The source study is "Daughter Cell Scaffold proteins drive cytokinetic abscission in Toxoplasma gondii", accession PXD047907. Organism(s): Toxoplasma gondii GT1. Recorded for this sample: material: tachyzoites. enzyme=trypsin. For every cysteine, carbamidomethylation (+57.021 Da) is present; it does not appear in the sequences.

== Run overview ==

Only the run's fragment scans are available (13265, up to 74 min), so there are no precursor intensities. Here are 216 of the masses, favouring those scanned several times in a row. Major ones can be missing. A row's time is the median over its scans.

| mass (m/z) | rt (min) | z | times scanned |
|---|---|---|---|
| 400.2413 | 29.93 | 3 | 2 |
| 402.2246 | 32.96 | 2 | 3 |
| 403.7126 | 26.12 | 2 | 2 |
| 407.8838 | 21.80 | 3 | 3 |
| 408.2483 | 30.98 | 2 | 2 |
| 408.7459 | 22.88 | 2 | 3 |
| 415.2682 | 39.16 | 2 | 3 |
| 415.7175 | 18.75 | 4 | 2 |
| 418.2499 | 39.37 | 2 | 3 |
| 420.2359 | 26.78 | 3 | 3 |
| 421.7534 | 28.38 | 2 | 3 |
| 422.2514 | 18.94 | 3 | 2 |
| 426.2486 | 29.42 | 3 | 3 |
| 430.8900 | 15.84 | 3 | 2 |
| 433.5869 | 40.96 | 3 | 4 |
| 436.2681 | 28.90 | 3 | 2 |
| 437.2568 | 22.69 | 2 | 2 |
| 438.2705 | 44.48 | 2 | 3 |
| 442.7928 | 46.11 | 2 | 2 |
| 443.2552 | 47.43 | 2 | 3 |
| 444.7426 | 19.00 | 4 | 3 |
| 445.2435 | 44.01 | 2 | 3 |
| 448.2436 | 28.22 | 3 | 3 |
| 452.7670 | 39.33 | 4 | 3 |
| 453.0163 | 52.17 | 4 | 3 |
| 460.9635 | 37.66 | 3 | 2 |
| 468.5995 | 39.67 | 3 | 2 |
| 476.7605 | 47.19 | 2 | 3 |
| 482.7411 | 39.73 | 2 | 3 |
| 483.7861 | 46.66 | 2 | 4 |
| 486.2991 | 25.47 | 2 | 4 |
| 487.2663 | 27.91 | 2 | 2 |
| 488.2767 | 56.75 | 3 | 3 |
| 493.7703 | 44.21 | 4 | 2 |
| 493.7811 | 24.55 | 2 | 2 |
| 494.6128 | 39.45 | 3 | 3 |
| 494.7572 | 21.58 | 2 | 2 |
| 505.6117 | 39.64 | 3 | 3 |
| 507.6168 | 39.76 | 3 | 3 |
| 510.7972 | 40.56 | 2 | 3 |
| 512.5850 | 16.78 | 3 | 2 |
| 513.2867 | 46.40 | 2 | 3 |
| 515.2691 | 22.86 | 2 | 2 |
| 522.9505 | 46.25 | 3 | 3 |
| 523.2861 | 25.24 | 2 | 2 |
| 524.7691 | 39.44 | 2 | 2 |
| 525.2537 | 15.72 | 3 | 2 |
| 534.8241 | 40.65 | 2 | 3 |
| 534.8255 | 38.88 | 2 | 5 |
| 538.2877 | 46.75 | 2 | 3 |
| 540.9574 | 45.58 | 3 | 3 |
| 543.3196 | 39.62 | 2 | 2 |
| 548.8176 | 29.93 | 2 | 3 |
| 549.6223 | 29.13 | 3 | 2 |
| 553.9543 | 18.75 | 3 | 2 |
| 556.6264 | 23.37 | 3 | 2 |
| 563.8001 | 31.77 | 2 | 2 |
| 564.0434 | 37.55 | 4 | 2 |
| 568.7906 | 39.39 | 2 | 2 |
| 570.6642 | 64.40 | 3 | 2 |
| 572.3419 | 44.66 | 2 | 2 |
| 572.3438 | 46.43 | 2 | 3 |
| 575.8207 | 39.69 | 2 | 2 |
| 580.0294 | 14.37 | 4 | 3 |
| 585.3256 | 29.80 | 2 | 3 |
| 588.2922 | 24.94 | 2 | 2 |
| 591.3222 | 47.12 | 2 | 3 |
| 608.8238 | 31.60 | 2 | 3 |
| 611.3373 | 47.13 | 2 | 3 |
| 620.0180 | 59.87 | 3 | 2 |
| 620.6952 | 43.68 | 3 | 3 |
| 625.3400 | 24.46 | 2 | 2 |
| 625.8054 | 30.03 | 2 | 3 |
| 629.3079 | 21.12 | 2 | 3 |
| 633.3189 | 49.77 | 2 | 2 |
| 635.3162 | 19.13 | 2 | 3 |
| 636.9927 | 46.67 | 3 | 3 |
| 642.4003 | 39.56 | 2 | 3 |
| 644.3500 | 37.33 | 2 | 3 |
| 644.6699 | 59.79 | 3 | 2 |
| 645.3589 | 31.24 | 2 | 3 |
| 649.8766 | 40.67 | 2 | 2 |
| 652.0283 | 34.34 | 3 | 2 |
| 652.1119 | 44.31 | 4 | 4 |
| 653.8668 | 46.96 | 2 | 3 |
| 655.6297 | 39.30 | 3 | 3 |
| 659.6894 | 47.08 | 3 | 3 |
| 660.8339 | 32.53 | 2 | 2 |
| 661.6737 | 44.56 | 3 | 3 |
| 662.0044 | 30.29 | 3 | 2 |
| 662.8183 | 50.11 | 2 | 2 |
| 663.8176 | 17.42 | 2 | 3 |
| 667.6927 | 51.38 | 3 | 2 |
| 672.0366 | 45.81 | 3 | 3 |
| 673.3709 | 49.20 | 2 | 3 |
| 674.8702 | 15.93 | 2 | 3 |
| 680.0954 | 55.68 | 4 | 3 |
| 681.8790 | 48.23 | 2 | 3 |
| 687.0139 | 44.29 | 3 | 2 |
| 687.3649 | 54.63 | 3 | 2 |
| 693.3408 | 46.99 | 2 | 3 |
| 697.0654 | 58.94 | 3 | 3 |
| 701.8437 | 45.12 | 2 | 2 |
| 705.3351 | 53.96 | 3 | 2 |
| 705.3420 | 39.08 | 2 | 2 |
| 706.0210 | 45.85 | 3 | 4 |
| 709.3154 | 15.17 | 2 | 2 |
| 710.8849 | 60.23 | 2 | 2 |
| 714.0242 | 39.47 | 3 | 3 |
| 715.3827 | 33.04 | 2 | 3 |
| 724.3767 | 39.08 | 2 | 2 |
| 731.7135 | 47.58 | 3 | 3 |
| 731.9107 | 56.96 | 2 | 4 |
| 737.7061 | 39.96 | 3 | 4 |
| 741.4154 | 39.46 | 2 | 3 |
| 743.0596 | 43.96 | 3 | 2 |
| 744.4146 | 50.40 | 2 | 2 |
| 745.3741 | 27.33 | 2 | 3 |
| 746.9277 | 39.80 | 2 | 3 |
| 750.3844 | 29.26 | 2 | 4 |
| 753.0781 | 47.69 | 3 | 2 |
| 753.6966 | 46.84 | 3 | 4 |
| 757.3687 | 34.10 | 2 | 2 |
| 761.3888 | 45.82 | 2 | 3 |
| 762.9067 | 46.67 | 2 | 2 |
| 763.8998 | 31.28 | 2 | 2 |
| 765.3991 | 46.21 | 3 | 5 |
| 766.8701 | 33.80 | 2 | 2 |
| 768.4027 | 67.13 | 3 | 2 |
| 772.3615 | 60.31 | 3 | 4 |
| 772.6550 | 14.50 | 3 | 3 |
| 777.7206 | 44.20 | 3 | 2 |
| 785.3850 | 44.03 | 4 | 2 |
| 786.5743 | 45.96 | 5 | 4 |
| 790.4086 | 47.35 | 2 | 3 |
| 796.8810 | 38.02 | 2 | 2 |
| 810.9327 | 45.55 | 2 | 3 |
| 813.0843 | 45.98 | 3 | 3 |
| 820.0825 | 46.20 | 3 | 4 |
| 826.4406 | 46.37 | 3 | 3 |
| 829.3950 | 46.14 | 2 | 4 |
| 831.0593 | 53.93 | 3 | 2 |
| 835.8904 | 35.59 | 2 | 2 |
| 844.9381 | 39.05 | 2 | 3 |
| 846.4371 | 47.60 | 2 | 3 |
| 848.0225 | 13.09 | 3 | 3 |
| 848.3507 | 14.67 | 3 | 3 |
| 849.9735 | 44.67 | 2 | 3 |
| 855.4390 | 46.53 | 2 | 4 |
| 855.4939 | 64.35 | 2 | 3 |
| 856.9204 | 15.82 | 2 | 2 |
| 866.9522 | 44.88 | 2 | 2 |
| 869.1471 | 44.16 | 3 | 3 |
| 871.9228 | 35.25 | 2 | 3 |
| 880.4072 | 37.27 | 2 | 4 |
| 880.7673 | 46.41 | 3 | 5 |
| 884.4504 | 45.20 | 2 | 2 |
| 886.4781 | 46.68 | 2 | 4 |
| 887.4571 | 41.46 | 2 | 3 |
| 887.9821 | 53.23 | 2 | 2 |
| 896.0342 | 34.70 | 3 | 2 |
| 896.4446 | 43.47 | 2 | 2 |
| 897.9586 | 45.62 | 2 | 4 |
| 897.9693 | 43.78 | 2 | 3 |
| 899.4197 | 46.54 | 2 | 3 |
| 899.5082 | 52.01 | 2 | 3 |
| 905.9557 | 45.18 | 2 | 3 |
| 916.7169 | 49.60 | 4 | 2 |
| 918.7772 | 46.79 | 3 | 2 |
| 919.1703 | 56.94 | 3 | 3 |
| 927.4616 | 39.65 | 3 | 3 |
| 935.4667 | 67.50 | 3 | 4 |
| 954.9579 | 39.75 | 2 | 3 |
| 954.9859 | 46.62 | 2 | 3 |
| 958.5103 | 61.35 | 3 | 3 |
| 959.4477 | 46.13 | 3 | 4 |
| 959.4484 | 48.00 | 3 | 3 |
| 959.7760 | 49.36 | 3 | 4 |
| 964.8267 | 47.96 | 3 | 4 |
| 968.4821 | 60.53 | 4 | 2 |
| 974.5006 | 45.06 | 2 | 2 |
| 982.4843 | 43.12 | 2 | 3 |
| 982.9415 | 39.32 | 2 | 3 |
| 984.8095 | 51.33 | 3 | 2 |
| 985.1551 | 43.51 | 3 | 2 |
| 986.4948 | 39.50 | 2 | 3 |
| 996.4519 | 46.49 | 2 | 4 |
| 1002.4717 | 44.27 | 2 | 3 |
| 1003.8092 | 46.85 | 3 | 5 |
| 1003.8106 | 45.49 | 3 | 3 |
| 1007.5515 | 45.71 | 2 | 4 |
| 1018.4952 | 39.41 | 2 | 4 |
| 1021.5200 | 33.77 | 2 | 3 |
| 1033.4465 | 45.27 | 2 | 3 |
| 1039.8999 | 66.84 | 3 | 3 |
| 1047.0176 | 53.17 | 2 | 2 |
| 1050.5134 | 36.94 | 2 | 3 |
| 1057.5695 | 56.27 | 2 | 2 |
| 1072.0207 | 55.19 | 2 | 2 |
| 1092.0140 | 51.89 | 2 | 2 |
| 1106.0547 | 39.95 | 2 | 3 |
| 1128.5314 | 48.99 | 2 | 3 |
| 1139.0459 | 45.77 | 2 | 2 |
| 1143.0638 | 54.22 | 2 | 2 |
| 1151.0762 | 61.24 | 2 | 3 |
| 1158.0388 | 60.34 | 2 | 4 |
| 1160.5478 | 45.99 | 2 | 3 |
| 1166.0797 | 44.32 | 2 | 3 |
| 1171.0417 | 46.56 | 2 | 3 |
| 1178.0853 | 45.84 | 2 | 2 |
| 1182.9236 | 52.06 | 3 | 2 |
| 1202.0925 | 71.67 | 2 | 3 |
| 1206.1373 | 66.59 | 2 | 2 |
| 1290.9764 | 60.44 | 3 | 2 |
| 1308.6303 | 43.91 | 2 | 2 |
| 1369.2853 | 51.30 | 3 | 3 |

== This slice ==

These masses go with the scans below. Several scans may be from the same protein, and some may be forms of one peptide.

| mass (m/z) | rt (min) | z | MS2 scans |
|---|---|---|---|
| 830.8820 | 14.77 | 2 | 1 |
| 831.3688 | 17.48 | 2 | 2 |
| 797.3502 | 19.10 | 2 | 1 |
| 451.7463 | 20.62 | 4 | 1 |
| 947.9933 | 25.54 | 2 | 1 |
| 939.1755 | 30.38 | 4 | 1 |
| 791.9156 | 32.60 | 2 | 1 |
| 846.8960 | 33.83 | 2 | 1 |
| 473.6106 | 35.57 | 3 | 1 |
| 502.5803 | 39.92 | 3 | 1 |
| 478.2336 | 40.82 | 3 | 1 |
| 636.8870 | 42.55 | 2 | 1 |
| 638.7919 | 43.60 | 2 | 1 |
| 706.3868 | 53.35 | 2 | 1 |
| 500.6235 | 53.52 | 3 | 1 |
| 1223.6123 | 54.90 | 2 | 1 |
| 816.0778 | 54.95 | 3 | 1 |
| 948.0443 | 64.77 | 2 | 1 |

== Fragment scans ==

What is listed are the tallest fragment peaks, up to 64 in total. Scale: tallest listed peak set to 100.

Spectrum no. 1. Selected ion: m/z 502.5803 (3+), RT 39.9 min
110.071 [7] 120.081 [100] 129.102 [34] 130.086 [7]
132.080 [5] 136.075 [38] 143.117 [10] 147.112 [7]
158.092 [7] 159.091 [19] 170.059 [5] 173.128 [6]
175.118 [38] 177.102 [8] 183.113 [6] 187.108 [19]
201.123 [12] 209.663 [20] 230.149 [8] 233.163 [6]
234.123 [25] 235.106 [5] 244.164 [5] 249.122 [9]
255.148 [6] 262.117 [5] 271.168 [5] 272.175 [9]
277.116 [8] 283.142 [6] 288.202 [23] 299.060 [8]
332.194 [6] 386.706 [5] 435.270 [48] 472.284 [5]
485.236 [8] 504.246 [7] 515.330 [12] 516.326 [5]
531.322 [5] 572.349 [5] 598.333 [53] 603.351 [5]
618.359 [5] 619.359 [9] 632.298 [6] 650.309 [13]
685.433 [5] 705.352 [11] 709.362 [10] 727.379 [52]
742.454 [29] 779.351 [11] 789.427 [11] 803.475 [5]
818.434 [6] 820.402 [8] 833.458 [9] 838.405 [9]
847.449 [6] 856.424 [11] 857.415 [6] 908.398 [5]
Matches:
1) TKGTDFEEYFLR (prob. 98%)
Protein: RNA helicase (TGGT1_313010, S7W8B2)
Marked peaks: 175.118 y1, 288.202 y2, 435.270 y3, 598.333 y4, 727.379 y5, 856.424 y6, 230.149 b2, 650.309 b6, 779.351 b7, 908.398 b8, 158.092 y1-17, 709.362 y5-18, 838.405 y6-18, 485.236 b5-18, 632.298 b6-18, 249.122 int(FE-28), 277.116 int(FE), 120.081 immonium F, 136.075 immonium Y

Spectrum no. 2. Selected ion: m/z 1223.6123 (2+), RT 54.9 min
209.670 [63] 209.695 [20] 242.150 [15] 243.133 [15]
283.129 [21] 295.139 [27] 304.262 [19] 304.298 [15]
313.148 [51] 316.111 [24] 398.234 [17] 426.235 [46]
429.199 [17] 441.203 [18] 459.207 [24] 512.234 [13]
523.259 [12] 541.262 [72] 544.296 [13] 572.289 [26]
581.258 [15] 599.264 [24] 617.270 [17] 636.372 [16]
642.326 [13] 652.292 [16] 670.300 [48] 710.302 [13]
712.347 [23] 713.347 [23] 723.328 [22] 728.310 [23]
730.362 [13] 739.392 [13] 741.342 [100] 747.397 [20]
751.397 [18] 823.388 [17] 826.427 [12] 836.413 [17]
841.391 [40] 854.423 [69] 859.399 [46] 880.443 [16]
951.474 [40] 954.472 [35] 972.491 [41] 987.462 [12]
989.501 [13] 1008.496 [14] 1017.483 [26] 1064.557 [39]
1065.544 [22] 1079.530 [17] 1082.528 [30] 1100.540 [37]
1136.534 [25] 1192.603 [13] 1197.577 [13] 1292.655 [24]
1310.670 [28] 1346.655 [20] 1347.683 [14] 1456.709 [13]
Matches:
1) IESELGTEIQPIPSQIDEAIYT (prob. 90%)
Protein: RNA helicase (TGGT1_313010, S7W8B2)
Marked peaks: 283.129 y2, 1136.534 y10, 1346.655 y12, 243.133 b2, 459.207 b4, 572.289 b5, 730.362 b7, 859.399 b8, 972.491 b9, 1100.540 b10, 1197.577 b11, 1310.670 b12, 1456.709 y13-18, 441.203 b4-18, 712.347 b7-18, 841.391 b8-18, 954.472 b9-18, 1082.528 b10-18, 1292.655 b12-18, 544.296 a5, 295.139 int(PSQ-18), 313.148 int(PSQ), 316.111 int(DEA), 426.235 int(IPSQ), 541.262 int(PSQID), 636.372 int(PIPSQI), 670.300 int(PSQIDE)

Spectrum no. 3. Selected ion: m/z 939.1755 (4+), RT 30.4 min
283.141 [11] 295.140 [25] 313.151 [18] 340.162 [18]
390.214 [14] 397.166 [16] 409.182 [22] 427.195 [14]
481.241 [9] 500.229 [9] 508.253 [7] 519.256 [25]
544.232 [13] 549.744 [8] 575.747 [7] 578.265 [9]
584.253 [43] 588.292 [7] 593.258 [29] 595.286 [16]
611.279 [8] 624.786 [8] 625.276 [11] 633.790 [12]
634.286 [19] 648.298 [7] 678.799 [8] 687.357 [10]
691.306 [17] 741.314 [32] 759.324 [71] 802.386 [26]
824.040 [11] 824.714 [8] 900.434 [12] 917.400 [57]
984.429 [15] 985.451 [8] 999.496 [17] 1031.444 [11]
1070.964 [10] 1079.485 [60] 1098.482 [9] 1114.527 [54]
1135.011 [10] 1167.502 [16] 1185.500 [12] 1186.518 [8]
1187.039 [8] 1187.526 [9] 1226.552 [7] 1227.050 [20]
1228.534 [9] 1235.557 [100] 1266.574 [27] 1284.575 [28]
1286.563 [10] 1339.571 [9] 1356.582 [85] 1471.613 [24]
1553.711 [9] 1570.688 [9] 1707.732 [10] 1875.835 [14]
Matches:
1) MQHFSQPQNSVPSQPANPAHVDPNNNPEGDEGWK (prob. 99%)
Protein: RNA helicase (TGGT1_313010, S7W8B2)
Marked peaks: 390.214 y3, 519.256 y4, 634.286 y5, 691.306 y6, 917.400 y8, 1031.444 y9, 1356.582 y12, 678.799 y12(2+), 1471.613 y13, 1570.688 y14, 1707.732 y15, 1875.835 y17, 1079.485 y20(2+), 1187.039 y22(2+), 1235.557 y23(2+), 824.040 y23(3+), 397.166 b3, 544.232 b4, 759.324 b6, 984.429 b8, 1098.482 b9, 549.744 b9(2+), 1185.500 b10, 593.258 b10(2+), 1284.575 b11, 1339.571 y12-17, 1070.964 y20-17(2+), 1135.011 y21-17(2+), 1226.552 y23-18(2+), 1227.050 y23-17(2+), 1553.711 y29-17(2+), 741.314 b6-18, 1167.502 b10-18, 584.253 b10-18(2+), 1266.574 b11-18, 633.790 b11-18(2+), 283.141 int(PAN), 295.140 int(SQP-18), 313.151 int(SQP), 340.162 int(PQN), 427.195 int(PQNS), 481.241 int(PSQPA), 500.229 int(QHFS), 588.292 int(PANPAH), 595.286 int(PSQPAN)

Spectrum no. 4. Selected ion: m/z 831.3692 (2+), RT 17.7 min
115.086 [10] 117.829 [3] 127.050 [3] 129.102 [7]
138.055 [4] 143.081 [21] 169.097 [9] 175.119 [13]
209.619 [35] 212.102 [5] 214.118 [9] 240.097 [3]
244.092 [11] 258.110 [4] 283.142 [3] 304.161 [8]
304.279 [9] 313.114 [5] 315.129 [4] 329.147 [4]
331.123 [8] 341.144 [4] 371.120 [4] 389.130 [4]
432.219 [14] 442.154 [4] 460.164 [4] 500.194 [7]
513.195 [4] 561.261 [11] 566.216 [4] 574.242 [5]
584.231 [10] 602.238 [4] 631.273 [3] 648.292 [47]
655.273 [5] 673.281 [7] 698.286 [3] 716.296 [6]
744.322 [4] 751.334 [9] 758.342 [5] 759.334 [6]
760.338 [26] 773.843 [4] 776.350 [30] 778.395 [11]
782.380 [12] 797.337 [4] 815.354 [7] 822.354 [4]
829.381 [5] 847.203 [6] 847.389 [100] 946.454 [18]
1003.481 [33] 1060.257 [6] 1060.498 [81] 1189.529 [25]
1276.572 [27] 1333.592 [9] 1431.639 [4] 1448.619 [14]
Matches:
1) AAAN(+0.98)GSEGGVAQSEQER (prob. 99%)
Protein: Rhoptry neck protein RON1 (TGGT1_310010, S7UT16)
Marked peaks: 175.119 y1, 304.161 y2, 432.219 y3, 561.261 y4, 648.292 y5, 776.350 y6, 847.389 y7, 946.454 y8, 1003.481 y9, 1060.498 y10, 1189.529 y11, 1276.572 y12, 1333.592 y13, 1448.619 y14, 760.338 y15(2+), 143.081 b2, 214.118 b3, 329.147 b4, 602.238 b7, 815.354 b10, 631.273 y5-17, 758.342 y6-18, 759.334 y6-17, 829.381 y7-18, 751.334 y15-18(2+), 584.231 b7-18, 797.337 b10-18, 115.086 a2, 574.242 a7, 822.354 parent-18(2+), 240.097 int(EQ-18), 244.092 int(AN(+0.98)G), 258.110 int(EQ), 315.129 int(AAN(+0.98)G), 331.123 int(AN(+0.98)GS), 389.130 int(N(+0.98)GSE)

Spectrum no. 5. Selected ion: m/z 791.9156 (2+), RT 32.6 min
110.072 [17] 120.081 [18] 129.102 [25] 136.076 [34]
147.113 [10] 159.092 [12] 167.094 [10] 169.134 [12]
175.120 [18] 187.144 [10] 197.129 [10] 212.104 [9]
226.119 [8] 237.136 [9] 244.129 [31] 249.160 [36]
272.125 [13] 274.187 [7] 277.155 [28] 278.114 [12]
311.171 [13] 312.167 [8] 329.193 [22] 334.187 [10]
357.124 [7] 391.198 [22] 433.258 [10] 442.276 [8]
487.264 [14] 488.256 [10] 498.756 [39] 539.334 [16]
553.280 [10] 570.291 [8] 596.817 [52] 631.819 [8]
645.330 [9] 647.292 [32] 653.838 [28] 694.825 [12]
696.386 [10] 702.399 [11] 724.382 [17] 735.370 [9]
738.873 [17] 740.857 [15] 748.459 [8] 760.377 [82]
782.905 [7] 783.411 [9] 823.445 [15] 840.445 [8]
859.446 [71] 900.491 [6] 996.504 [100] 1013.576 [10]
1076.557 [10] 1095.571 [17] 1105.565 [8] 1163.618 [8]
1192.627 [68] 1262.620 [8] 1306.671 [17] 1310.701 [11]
Matches:
1) LYNPVHVLCGTPGR (prob. 99%)
Protein: RNA helicase (TGGT1_313010, S7W8B2)
Marked peaks: 175.120 y1, 329.193 y3, 487.264 y5, 647.292 y6, 760.377 y7, 859.446 y8, 996.504 y9, 498.756 y9(2+), 1095.571 y10, 1192.627 y11, 596.817 y11(2+), 1306.671 y12, 653.838 y12(2+), 735.370 y13(2+), 277.155 b2, 391.198 b3, 488.256 b4, 724.382 b6, 823.445 b7, 312.167 y3-17, 645.330 y12-17(2+), 570.291 b5-17, 249.160 a2, 696.386 a6, 782.905 parent-18(2+), 169.134 int(PV-28), 197.129 int(PV), 212.104 int(NP), 237.136 int(VH), 278.114 int(YN), 311.171 int(NPV), 334.187 int(PVH), 433.258 int(PVHV), 110.072 immonium H, 136.076 immonium Y, 783.411 parent-18(2+) 13C

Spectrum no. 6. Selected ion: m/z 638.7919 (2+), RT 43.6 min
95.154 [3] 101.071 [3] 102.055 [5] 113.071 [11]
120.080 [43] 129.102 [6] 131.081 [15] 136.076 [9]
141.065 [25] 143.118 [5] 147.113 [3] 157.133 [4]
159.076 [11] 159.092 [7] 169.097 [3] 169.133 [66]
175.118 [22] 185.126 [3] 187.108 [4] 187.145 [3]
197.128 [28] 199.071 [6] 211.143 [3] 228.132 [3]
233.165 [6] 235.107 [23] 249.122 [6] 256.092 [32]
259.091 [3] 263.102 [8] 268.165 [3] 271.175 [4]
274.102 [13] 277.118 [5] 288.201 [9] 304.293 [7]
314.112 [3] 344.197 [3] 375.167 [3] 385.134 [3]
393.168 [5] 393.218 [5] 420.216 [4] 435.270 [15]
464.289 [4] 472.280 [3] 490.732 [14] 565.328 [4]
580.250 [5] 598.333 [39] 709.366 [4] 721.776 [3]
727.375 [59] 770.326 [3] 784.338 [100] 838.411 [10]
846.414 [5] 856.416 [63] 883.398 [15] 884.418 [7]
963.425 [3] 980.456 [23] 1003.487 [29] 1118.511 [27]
Against scan 1, this peptide measures about 229.15 Da lighter. Recurring here: that scan's y1, y2, y3, y4, y5 and y6.
Matches:
1) GTDFEEYFLR (prob. 90%)
Protein: RNA helicase (TGGT1_313010, S7W8B2)
Marked peaks: 175.118 y1, 288.201 y2, 435.270 y3, 598.333 y4, 727.375 y5, 856.416 y6, 1003.487 y7, 1118.511 y8, 159.076 b2, 274.102 b3, 271.175 y2-17, 709.366 y5-18, 838.411 y6-18, 141.065 b2-18, 256.092 b3-18, 131.081 a2, 235.107 int(DF-28), 249.122 int(FE-28), 259.091 int(EE), 263.102 int(DF), 277.118 int(FE), 102.055 immonium E, 120.080 immonium F, 136.076 immonium Y

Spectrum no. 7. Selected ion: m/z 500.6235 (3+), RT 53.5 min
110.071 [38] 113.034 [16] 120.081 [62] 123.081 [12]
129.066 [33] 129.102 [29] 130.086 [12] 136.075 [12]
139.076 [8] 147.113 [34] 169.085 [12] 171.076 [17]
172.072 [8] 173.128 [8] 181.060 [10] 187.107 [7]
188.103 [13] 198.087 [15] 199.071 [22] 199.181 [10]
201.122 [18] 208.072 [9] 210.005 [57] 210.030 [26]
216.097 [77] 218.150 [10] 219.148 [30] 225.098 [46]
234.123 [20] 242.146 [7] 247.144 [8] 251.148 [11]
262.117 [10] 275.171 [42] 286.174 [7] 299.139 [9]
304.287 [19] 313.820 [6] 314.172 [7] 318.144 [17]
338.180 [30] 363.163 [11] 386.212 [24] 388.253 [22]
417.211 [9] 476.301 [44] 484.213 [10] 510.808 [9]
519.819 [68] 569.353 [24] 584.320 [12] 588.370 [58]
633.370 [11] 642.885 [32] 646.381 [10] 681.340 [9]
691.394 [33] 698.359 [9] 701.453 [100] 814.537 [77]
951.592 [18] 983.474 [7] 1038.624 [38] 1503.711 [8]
Matches:
1) TNFVSHLLSLLGAK (prob. 99%)
Protein: Bromodomain-containing protein (TGGT1_214240, S7VZ62)
Marked peaks: 147.113 y1, 218.150 y2, 275.171 y3, 388.253 y4, 588.370 y6, 701.453 y7, 814.537 y8, 951.592 y9, 476.301 y9(2+), 1038.624 y10, 519.819 y10(2+), 569.353 y11(2+), 642.885 y12(2+), 216.097 b2, 363.163 b3, 129.102 y1-18, 130.086 y1-17, 201.122 y2-17, 286.174 y6-17(2+), 510.808 y10-18(2+), 691.394 y13-17(2+), 198.087 b2-18, 199.071 b2-17, 188.103 a2, 129.066 int(GA), 187.107 int(VS), 219.148 int(FV-28), 225.098 int(SH), 234.123 int(NF-28), 247.144 int(FV), 251.148 int(HL), 262.117 int(NF), 338.180 int(SHL), 110.071 immonium H, 120.081 immonium F

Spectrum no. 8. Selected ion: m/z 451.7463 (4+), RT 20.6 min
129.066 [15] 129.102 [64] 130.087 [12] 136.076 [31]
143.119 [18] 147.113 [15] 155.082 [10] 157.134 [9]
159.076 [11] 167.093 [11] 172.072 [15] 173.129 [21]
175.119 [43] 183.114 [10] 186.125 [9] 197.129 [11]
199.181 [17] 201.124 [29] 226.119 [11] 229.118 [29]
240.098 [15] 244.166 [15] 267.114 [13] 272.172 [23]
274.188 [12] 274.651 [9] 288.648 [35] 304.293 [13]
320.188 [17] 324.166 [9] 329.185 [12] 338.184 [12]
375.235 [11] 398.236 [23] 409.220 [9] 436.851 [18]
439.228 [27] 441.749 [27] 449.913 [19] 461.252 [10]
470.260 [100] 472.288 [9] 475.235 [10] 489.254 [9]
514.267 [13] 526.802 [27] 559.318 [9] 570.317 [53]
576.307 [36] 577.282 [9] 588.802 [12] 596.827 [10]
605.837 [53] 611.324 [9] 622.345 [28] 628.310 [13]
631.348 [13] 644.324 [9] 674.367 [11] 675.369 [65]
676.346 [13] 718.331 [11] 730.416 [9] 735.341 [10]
Matches:
1) QQSIHASLGSGVGGPRPR (prob. 99%)
Protein: SPOC domain-containing protein (TGGT1_224720, S7WCB9)
Marked peaks: 175.119 y1, 272.172 y2, 320.188 y6(2+), 398.236 y8(2+), 441.749 y9(2+), 470.260 y10(2+), 526.802 y11(2+), 570.317 y12(2+), 605.837 y13(2+), 674.367 y14(2+), 449.913 y14(3+), 622.345 y6-17, 461.252 y10-18(2+), 596.827 y13-18(2+), 240.098 b2-17, 439.228 b4-18, 288.648 b5-18(2+), 324.166 b6-18(2+), 735.341 b7-17, 155.082 int(GP), 159.076 int(AS), 173.129 int(SI-28), 183.114 int(SI-18), 201.124 int(SI), 329.185 int(QSI), 338.184 int(SIH), 409.220 int(SIHA)

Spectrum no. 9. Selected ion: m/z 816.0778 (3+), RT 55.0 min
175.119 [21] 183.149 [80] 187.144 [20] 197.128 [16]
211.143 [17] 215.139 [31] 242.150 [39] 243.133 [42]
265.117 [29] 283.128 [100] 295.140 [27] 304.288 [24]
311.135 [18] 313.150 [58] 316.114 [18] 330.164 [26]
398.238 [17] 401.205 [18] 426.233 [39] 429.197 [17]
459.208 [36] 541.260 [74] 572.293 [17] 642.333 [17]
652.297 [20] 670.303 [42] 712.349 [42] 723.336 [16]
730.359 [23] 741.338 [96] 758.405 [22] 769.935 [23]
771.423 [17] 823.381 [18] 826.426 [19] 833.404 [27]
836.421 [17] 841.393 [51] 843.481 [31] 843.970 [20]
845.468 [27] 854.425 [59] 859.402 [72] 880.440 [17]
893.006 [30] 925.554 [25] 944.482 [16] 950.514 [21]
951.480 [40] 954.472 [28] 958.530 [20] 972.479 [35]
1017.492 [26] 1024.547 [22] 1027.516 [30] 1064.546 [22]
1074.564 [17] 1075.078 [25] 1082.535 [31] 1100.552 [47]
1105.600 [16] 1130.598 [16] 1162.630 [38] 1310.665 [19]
Same neutral mass as scan 2, in a different charge state and at about the same time. Recurring here: that scan's b4, b5, b7, b8, b9, b10, b12 and y2.
Matches:
1) IESELGTEIQPIPSQIDEAIYT (prob. 90%)
Protein: RNA helicase (TGGT1_313010, S7W8B2)
Marked peaks: 283.128 y2, 243.133 b2, 330.164 b3, 459.208 b4, 572.293 b5, 730.359 b7, 859.402 b8, 972.479 b9, 1100.552 b10, 1310.665 b12, 265.117 y2-18, 712.349 b7-18, 841.393 b8-18, 954.472 b9-18, 1082.535 b10-18, 215.139 a2, 295.140 int(PSQ-18), 313.150 int(PSQ), 316.114 int(DEA), 401.205 int(ELGT), 426.233 int(IPSQ), 429.197 int(IDEA), 541.260 int(PSQID), 670.303 int(PSQIDE)

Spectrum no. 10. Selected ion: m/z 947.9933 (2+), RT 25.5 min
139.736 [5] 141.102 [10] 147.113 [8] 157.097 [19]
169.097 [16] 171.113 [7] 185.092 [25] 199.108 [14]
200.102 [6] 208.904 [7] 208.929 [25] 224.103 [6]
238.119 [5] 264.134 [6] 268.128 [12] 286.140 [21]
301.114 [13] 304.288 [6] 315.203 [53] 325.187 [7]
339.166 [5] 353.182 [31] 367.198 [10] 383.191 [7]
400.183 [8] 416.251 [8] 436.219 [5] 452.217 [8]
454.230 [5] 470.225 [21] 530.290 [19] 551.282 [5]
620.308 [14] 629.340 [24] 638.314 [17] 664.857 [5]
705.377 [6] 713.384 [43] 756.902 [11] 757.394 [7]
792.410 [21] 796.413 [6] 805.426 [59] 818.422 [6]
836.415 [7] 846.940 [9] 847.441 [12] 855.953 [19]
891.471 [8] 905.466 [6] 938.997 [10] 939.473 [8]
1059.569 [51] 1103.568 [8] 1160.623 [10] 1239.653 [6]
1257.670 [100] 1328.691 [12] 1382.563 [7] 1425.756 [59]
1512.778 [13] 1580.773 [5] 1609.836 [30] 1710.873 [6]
Matches:
1) SPTPSPAPTPAVSTSTTPAK (prob. 99%)
Protein: Rhoptry neck protein RON1 (TGGT1_310010, S7UT16)
Marked peaks: 147.113 y1, 315.203 y3, 416.251 y4, 705.377 y7, 792.410 y8, 891.471 y9, 1059.569 y11, 530.290 y11(2+), 1160.623 y12, 1257.670 y13, 629.340 y13(2+), 664.857 y14(2+), 1425.756 y15, 713.384 y15(2+), 1512.778 y16, 756.902 y16(2+), 1609.836 y17, 805.426 y17(2+), 1710.873 y18, 855.953 y18(2+), 185.092 b2, 286.140 b3, 383.191 b4, 470.225 b5, 638.314 b7, 836.415 b9, 1103.568 b12, 1580.773 b17, 1239.653 y13-18, 796.413 y17-18(2+), 846.940 y18-18(2+), 847.441 y18-17(2+), 268.128 b3-18, 452.217 b5-18, 620.308 b7-18, 157.097 a2, 938.997 parent-18(2+), 939.473 parent-17(2+), 141.102 int(PA-28), 169.097 int(PA), 171.113 int(AV), 199.108 int(PT), 353.182 int(PSPA), 367.198 int(PAPT), 551.282 int(PTPSPA)

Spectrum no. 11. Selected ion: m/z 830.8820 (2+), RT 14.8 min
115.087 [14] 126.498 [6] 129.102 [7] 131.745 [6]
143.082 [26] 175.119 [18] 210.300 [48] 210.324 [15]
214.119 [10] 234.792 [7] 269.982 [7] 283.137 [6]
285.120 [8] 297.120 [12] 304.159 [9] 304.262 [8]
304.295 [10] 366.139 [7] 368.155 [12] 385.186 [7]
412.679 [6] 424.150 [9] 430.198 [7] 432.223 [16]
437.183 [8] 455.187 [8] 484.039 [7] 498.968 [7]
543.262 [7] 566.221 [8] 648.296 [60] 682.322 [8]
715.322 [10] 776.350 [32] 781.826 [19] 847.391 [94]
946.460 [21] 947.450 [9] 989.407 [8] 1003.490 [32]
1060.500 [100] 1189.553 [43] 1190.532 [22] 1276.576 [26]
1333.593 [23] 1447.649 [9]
Relative to scan 4, the neutral mass is about 0.97 Da lighter. Recurring here: scan 4's y6, y7, y8, y9, y10, y11, y12 and y13. Shifted by that mass: that scan's y14 to 1447.649.
Matches:
1) AAANGSEGGVAQSEQER (prob. 99%)
Protein: Rhoptry neck protein RON1 (TGGT1_310010, S7UT16)
Marked peaks: 175.119 y1, 304.159 y2, 432.223 y3, 648.296 y5, 776.350 y6, 847.391 y7, 946.460 y8, 1003.490 y9, 1060.500 y10, 1189.553 y11, 1276.576 y12, 1333.593 y13, 1447.649 y14, 143.082 b2, 214.119 b3, 385.186 b5, 543.262 y4-18, 715.322 y14-18(2+), 368.155 b5-17, 455.187 b6-17, 115.087 a2

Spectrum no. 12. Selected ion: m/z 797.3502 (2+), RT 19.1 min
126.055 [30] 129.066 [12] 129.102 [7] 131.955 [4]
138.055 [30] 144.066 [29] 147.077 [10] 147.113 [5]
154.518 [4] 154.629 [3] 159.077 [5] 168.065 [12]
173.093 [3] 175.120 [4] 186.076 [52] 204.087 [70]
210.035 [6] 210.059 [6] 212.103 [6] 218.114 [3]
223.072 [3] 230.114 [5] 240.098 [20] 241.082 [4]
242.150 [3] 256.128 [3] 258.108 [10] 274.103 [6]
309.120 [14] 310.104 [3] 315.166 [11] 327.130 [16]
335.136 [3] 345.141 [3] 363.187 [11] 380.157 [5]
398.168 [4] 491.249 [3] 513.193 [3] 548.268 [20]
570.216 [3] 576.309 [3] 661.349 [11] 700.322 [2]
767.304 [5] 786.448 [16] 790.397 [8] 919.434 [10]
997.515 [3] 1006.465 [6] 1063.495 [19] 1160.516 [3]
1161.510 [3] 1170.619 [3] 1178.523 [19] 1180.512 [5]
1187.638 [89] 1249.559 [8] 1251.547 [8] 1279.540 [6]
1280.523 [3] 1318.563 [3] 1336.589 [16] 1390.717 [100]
Matches:
1) EQSADGSEELGQSEK (prob. 99%)
Protein: 18S rRNA biogenesis protein RCL1 protein (TGGT1_232390, A0A125YMK4)
Marked peaks: 147.113 y1, 363.187 y3, 491.249 y4, 548.268 y5, 661.349 y6, 790.397 y7, 919.434 y8, 1006.465 y9, 1063.495 y10, 1178.523 y11, 1249.559 y12, 1336.589 y13, 258.108 b2, 345.141 b3, 1318.563 b13, 129.102 y1-18, 1160.516 y11-18, 1161.510 y11-17, 240.098 b2-18, 241.082 b2-17, 327.130 b3-18, 398.168 b4-18, 513.193 b5-18, 570.216 b6-18, 230.114 a2, 274.103 int(SAD)

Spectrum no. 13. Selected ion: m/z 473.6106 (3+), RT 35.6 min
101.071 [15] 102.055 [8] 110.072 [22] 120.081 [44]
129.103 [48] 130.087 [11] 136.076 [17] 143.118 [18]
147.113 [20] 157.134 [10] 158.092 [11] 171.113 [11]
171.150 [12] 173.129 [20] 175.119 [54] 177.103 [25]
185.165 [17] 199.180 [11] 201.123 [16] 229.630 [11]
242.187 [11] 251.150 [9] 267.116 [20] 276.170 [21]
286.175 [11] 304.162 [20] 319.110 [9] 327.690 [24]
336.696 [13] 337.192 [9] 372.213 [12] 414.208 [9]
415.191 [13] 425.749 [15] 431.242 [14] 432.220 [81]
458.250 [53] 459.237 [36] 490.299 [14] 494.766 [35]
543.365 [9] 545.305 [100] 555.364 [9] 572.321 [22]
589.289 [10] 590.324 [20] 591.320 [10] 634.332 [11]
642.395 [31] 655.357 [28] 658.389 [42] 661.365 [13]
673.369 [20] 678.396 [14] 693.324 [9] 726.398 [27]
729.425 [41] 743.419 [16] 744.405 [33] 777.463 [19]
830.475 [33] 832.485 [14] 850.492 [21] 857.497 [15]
Matches:
1) QPLHLTALLQER (prob. 99%)
Protein: SPOC domain-containing protein (TGGT1_224720, S7WCB9)
Marked peaks: 175.119 y1, 304.162 y2, 432.220 y3, 545.305 y4, 658.389 y5, 729.425 y6, 830.475 y7, 158.092 y1-17, 414.208 y3-18, 415.191 y3-17, 458.250 b4-18, 459.237 b4-17, 229.630 b4-18(2+), 572.321 b5-17, 286.175 b5-18(2+), 673.369 b6-17, 336.696 b6-18(2+), 743.419 b7-18, 744.405 b7-17, 372.213 b7-18(2+), 857.497 b8-17, 101.071 a1, 251.150 int(LH), 102.055 immonium E, 110.072 immonium H

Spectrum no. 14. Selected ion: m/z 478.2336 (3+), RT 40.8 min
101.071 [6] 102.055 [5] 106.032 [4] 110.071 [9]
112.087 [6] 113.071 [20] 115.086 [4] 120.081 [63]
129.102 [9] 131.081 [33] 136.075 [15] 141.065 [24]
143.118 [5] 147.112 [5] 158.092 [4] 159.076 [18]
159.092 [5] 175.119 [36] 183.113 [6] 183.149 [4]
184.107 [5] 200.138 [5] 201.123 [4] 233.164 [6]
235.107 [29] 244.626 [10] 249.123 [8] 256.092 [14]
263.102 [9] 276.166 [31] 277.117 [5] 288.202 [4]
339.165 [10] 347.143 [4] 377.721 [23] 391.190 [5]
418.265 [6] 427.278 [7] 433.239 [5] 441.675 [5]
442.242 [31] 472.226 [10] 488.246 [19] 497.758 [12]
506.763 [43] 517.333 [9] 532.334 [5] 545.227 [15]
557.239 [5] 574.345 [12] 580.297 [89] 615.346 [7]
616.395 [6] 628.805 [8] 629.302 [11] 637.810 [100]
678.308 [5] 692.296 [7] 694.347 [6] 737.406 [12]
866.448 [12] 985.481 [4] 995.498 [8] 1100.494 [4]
Matches:
1) GTDFEEYFLRR (prob. 99%)
Protein: RNA helicase (TGGT1_313010, S7W8B2)
Marked peaks: 175.119 y1, 377.721 y5(2+), 442.242 y6(2+), 506.763 y7(2+), 580.297 y8(2+), 637.810 y9(2+), 159.076 b2, 158.092 y1-17, 427.278 y3-17, 574.345 y4-17, 737.406 y5-17, 866.448 y6-17, 433.239 y6-18(2+), 995.498 y7-17, 497.758 y7-18(2+), 628.805 y9-18(2+), 629.302 y9-17(2+), 141.065 b2-18, 256.092 b3-18, 131.081 a2, 472.226 parent-18(3+), 235.107 int(DF-28), 249.123 int(FE-28), 263.102 int(DF), 277.117 int(FE), 102.055 immonium E, 112.087 immonium R-17, 120.081 immonium F, 136.075 immonium Y

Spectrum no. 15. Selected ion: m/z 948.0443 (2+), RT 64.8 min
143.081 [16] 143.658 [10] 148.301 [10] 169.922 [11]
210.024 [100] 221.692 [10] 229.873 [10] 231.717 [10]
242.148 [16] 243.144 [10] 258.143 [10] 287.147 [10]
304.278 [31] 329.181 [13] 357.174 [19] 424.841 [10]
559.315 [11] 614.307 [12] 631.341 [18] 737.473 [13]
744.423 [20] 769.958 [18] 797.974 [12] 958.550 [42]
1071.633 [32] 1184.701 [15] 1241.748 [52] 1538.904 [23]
Matches:
1) AAVDPSLGLLTLLQDLQK (prob. 90%)
Protein: AAR2 protein (TGGT1_314280, S7UU15)
Marked peaks: 631.341 y5, 744.423 y6, 958.550 y8, 1071.633 y9, 1241.748 y11, 1538.904 y14, 769.958 y14(2+), 143.081 b2, 242.148 b3, 357.174 b4, 258.143 y2-17, 614.307 y5-17, 329.181 a4

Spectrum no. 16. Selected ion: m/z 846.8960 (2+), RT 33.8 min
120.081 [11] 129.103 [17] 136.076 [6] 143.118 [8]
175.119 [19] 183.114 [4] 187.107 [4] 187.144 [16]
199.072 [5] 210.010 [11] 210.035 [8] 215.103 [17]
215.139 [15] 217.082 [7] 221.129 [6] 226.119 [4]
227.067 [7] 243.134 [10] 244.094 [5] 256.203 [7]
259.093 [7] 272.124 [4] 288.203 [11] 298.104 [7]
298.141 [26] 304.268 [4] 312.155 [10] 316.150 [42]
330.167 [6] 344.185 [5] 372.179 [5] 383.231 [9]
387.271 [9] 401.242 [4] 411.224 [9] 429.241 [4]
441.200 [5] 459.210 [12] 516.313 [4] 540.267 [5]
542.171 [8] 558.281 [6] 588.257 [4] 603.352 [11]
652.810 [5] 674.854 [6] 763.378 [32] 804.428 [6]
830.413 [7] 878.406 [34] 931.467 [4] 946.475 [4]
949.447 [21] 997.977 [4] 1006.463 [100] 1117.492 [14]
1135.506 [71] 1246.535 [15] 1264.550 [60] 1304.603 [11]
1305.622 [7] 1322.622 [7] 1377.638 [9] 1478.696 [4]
Matches:
1) VDTLEEGADCSEVLR (prob. 99%)
Protein: Dynamin-related protein DRPA (TGGT1_267800, A0A125YR14)
Marked peaks: 175.119 y1, 288.203 y2, 387.271 y3, 516.313 y4, 603.352 y5, 763.378 y6, 878.406 y7, 949.447 y8, 1006.463 y9, 1135.506 y10, 1264.550 y11, 1377.638 y12, 215.103 b2, 316.150 b3, 558.281 b5, 1117.492 y10-18, 1246.535 y11-18, 298.141 b3-18, 411.224 b4-18, 540.267 b5-18, 187.107 a2, 187.144 int(TL-28), 199.072 int(DT-18), 215.139 int(TL), 217.082 int(DT), 243.134 int(LE), 244.094 int(GAD), 259.093 int(EE), 312.155 int(DTL-18), 330.167 int(DTL), 344.185 int(TLE), 372.179 int(LEE), 459.210 int(DTLE)

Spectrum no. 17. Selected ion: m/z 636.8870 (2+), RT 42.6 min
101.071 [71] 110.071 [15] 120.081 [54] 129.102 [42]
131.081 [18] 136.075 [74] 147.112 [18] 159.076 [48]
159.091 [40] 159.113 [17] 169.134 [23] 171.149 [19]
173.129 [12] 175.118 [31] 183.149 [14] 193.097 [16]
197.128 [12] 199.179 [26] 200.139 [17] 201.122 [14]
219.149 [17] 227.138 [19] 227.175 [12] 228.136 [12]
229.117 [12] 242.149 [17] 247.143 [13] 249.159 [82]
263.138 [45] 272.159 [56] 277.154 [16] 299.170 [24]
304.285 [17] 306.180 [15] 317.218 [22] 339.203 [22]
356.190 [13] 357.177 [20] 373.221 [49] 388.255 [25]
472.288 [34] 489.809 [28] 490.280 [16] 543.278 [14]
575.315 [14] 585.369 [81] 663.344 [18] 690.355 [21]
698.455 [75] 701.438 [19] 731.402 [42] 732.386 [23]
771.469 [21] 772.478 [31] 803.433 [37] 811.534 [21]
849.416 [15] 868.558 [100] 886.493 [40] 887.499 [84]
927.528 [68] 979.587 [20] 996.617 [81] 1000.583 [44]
Matches:
1) YIQGLILVPTR (prob. 99%)
Protein: RNA helicase (TGGT1_313010, S7W8B2)
Marked peaks: 175.118 y1, 373.221 y3, 472.288 y4, 585.369 y5, 698.455 y6, 811.534 y7, 868.558 y8, 996.617 y9, 277.154 b2, 575.315 b5, 356.190 y3-17, 489.809 y9-18(2+), 979.587 b9-18, 249.159 a2, 299.170 int(IQG), 101.071 immonium Q, 136.075 immonium Y
Apparently also in the isolation window: SALLDAAQIAGLK (2+, m/z 635.87): 147.112 y1, 159.076 b2, 272.159 b3, 317.218 y3, 388.255 y4, 771.469 y8, 886.493 y9

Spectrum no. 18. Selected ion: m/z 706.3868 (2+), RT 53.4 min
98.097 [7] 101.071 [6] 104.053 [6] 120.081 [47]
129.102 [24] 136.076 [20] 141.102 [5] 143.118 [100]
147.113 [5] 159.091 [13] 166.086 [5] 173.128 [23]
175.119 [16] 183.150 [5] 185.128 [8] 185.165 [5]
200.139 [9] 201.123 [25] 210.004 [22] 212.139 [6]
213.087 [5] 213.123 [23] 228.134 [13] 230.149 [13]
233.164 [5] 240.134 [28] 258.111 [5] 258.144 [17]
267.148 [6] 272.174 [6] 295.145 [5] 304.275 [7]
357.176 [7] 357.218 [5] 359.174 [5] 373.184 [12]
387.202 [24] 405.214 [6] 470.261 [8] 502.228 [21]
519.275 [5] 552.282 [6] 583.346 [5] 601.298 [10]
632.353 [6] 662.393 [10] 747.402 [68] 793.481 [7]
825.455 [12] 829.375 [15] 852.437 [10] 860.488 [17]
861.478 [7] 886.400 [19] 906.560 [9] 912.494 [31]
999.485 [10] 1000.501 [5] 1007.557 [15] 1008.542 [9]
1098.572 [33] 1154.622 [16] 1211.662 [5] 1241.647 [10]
Matches:
1) SLIWSYFQIVR (prob. 99%)
Protein: Dynamin-related protein DRPA (TGGT1_267800, A0A125YR14)
Marked peaks: 175.119 y1, 662.393 y5, 825.455 y6, 912.494 y7, 1098.572 y8, 1211.662 y9, 201.123 b2, 173.128 a2, 387.202 int(IWS), 552.282 int(YFQI), 101.071 immonium Q, 120.081 immonium F, 136.076 immonium Y, 159.091 immonium W

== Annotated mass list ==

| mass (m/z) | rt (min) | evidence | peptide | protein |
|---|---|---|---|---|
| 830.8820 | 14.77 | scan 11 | AAANGSEGGVAQSEQER | Rhoptry neck protein RON1 (S7UT16) |
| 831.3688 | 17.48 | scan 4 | AAAN(+0.98)GSEGGVAQSEQER | Rhoptry neck protein RON1 (S7UT16) |
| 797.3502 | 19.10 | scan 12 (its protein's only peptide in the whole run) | EQSADGSEELGQSEK | 18S rRNA biogenesis protein RCL1 protein (A0A125YMK4) (rests on one peptide) |
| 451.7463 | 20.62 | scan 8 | QQSIHASLGSGVGGPRPR | SPOC domain-containing protein (S7WCB9) |
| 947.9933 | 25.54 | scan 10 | SPTPSPAPTPAVSTSTTPAK | Rhoptry neck protein RON1 (S7UT16) |
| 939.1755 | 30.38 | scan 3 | MQHFSQPQNSVPSQPANPAHVDPNNNPEGDEGWK | RNA helicase (S7W8B2) |
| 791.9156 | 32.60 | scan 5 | LYNPVHVLCGTPGR | RNA helicase (S7W8B2) |
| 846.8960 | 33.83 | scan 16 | VDTLEEGADCSEVLR | Dynamin-related protein DRPA (A0A125YR14) |
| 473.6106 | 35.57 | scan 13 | QPLHLTALLQER | SPOC domain-containing protein (S7WCB9) |
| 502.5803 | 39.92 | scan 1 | TKGTDFEEYFLR | RNA helicase (S7W8B2) |
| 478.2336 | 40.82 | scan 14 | GTDFEEYFLRR | RNA helicase (S7W8B2) |
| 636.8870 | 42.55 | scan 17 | YIQGLILVPTR | RNA helicase (S7W8B2) |
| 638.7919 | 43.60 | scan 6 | GTDFEEYFLR | RNA helicase (S7W8B2) |
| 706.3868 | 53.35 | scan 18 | SLIWSYFQIVR | Dynamin-related protein DRPA (A0A125YR14) |
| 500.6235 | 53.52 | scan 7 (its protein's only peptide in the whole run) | TNFVSHLLSLLGAK | Bromodomain-containing protein (S7VZ62) (rests on one peptide) |
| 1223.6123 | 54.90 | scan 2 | IESELGTEIQPIPSQIDEAIYT | RNA helicase (S7W8B2) |
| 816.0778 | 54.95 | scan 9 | IESELGTEIQPIPSQIDEAIYT | RNA helicase (S7W8B2) |
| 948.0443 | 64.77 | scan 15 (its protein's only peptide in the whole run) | AAVDPSLGLLTLLQDLQK | AAR2 protein (S7UU15) (rests on one peptide) |

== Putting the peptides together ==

- Scans 1, 2, 3, 5, 6, 9, 14 and 17: 7 peptides of RNA helicase (TGGT1_313010, S7W8B2). These scans cover residues 46-79, 99-111, 170-180, 217-230 and 454-475 of its 475 residues.
- Scans 4, 10 and 11: 2 peptides of Rhoptry neck protein RON1 (TGGT1_310010, S7UT16). These scans cover residues 66-82 and 139-158 of its 1158 residues.
- Scans 8 and 13: 2 peptides of SPOC domain-containing protein (TGGT1_224720, S7WCB9). These scans cover residues 92-109 and 361-372 of its 704 residues.
- Scans 16 and 18: 2 peptides of Dynamin-related protein DRPA (TGGT1_267800, A0A125YR14). These scans cover residues 207-221 and 705-715 of its 802 residues.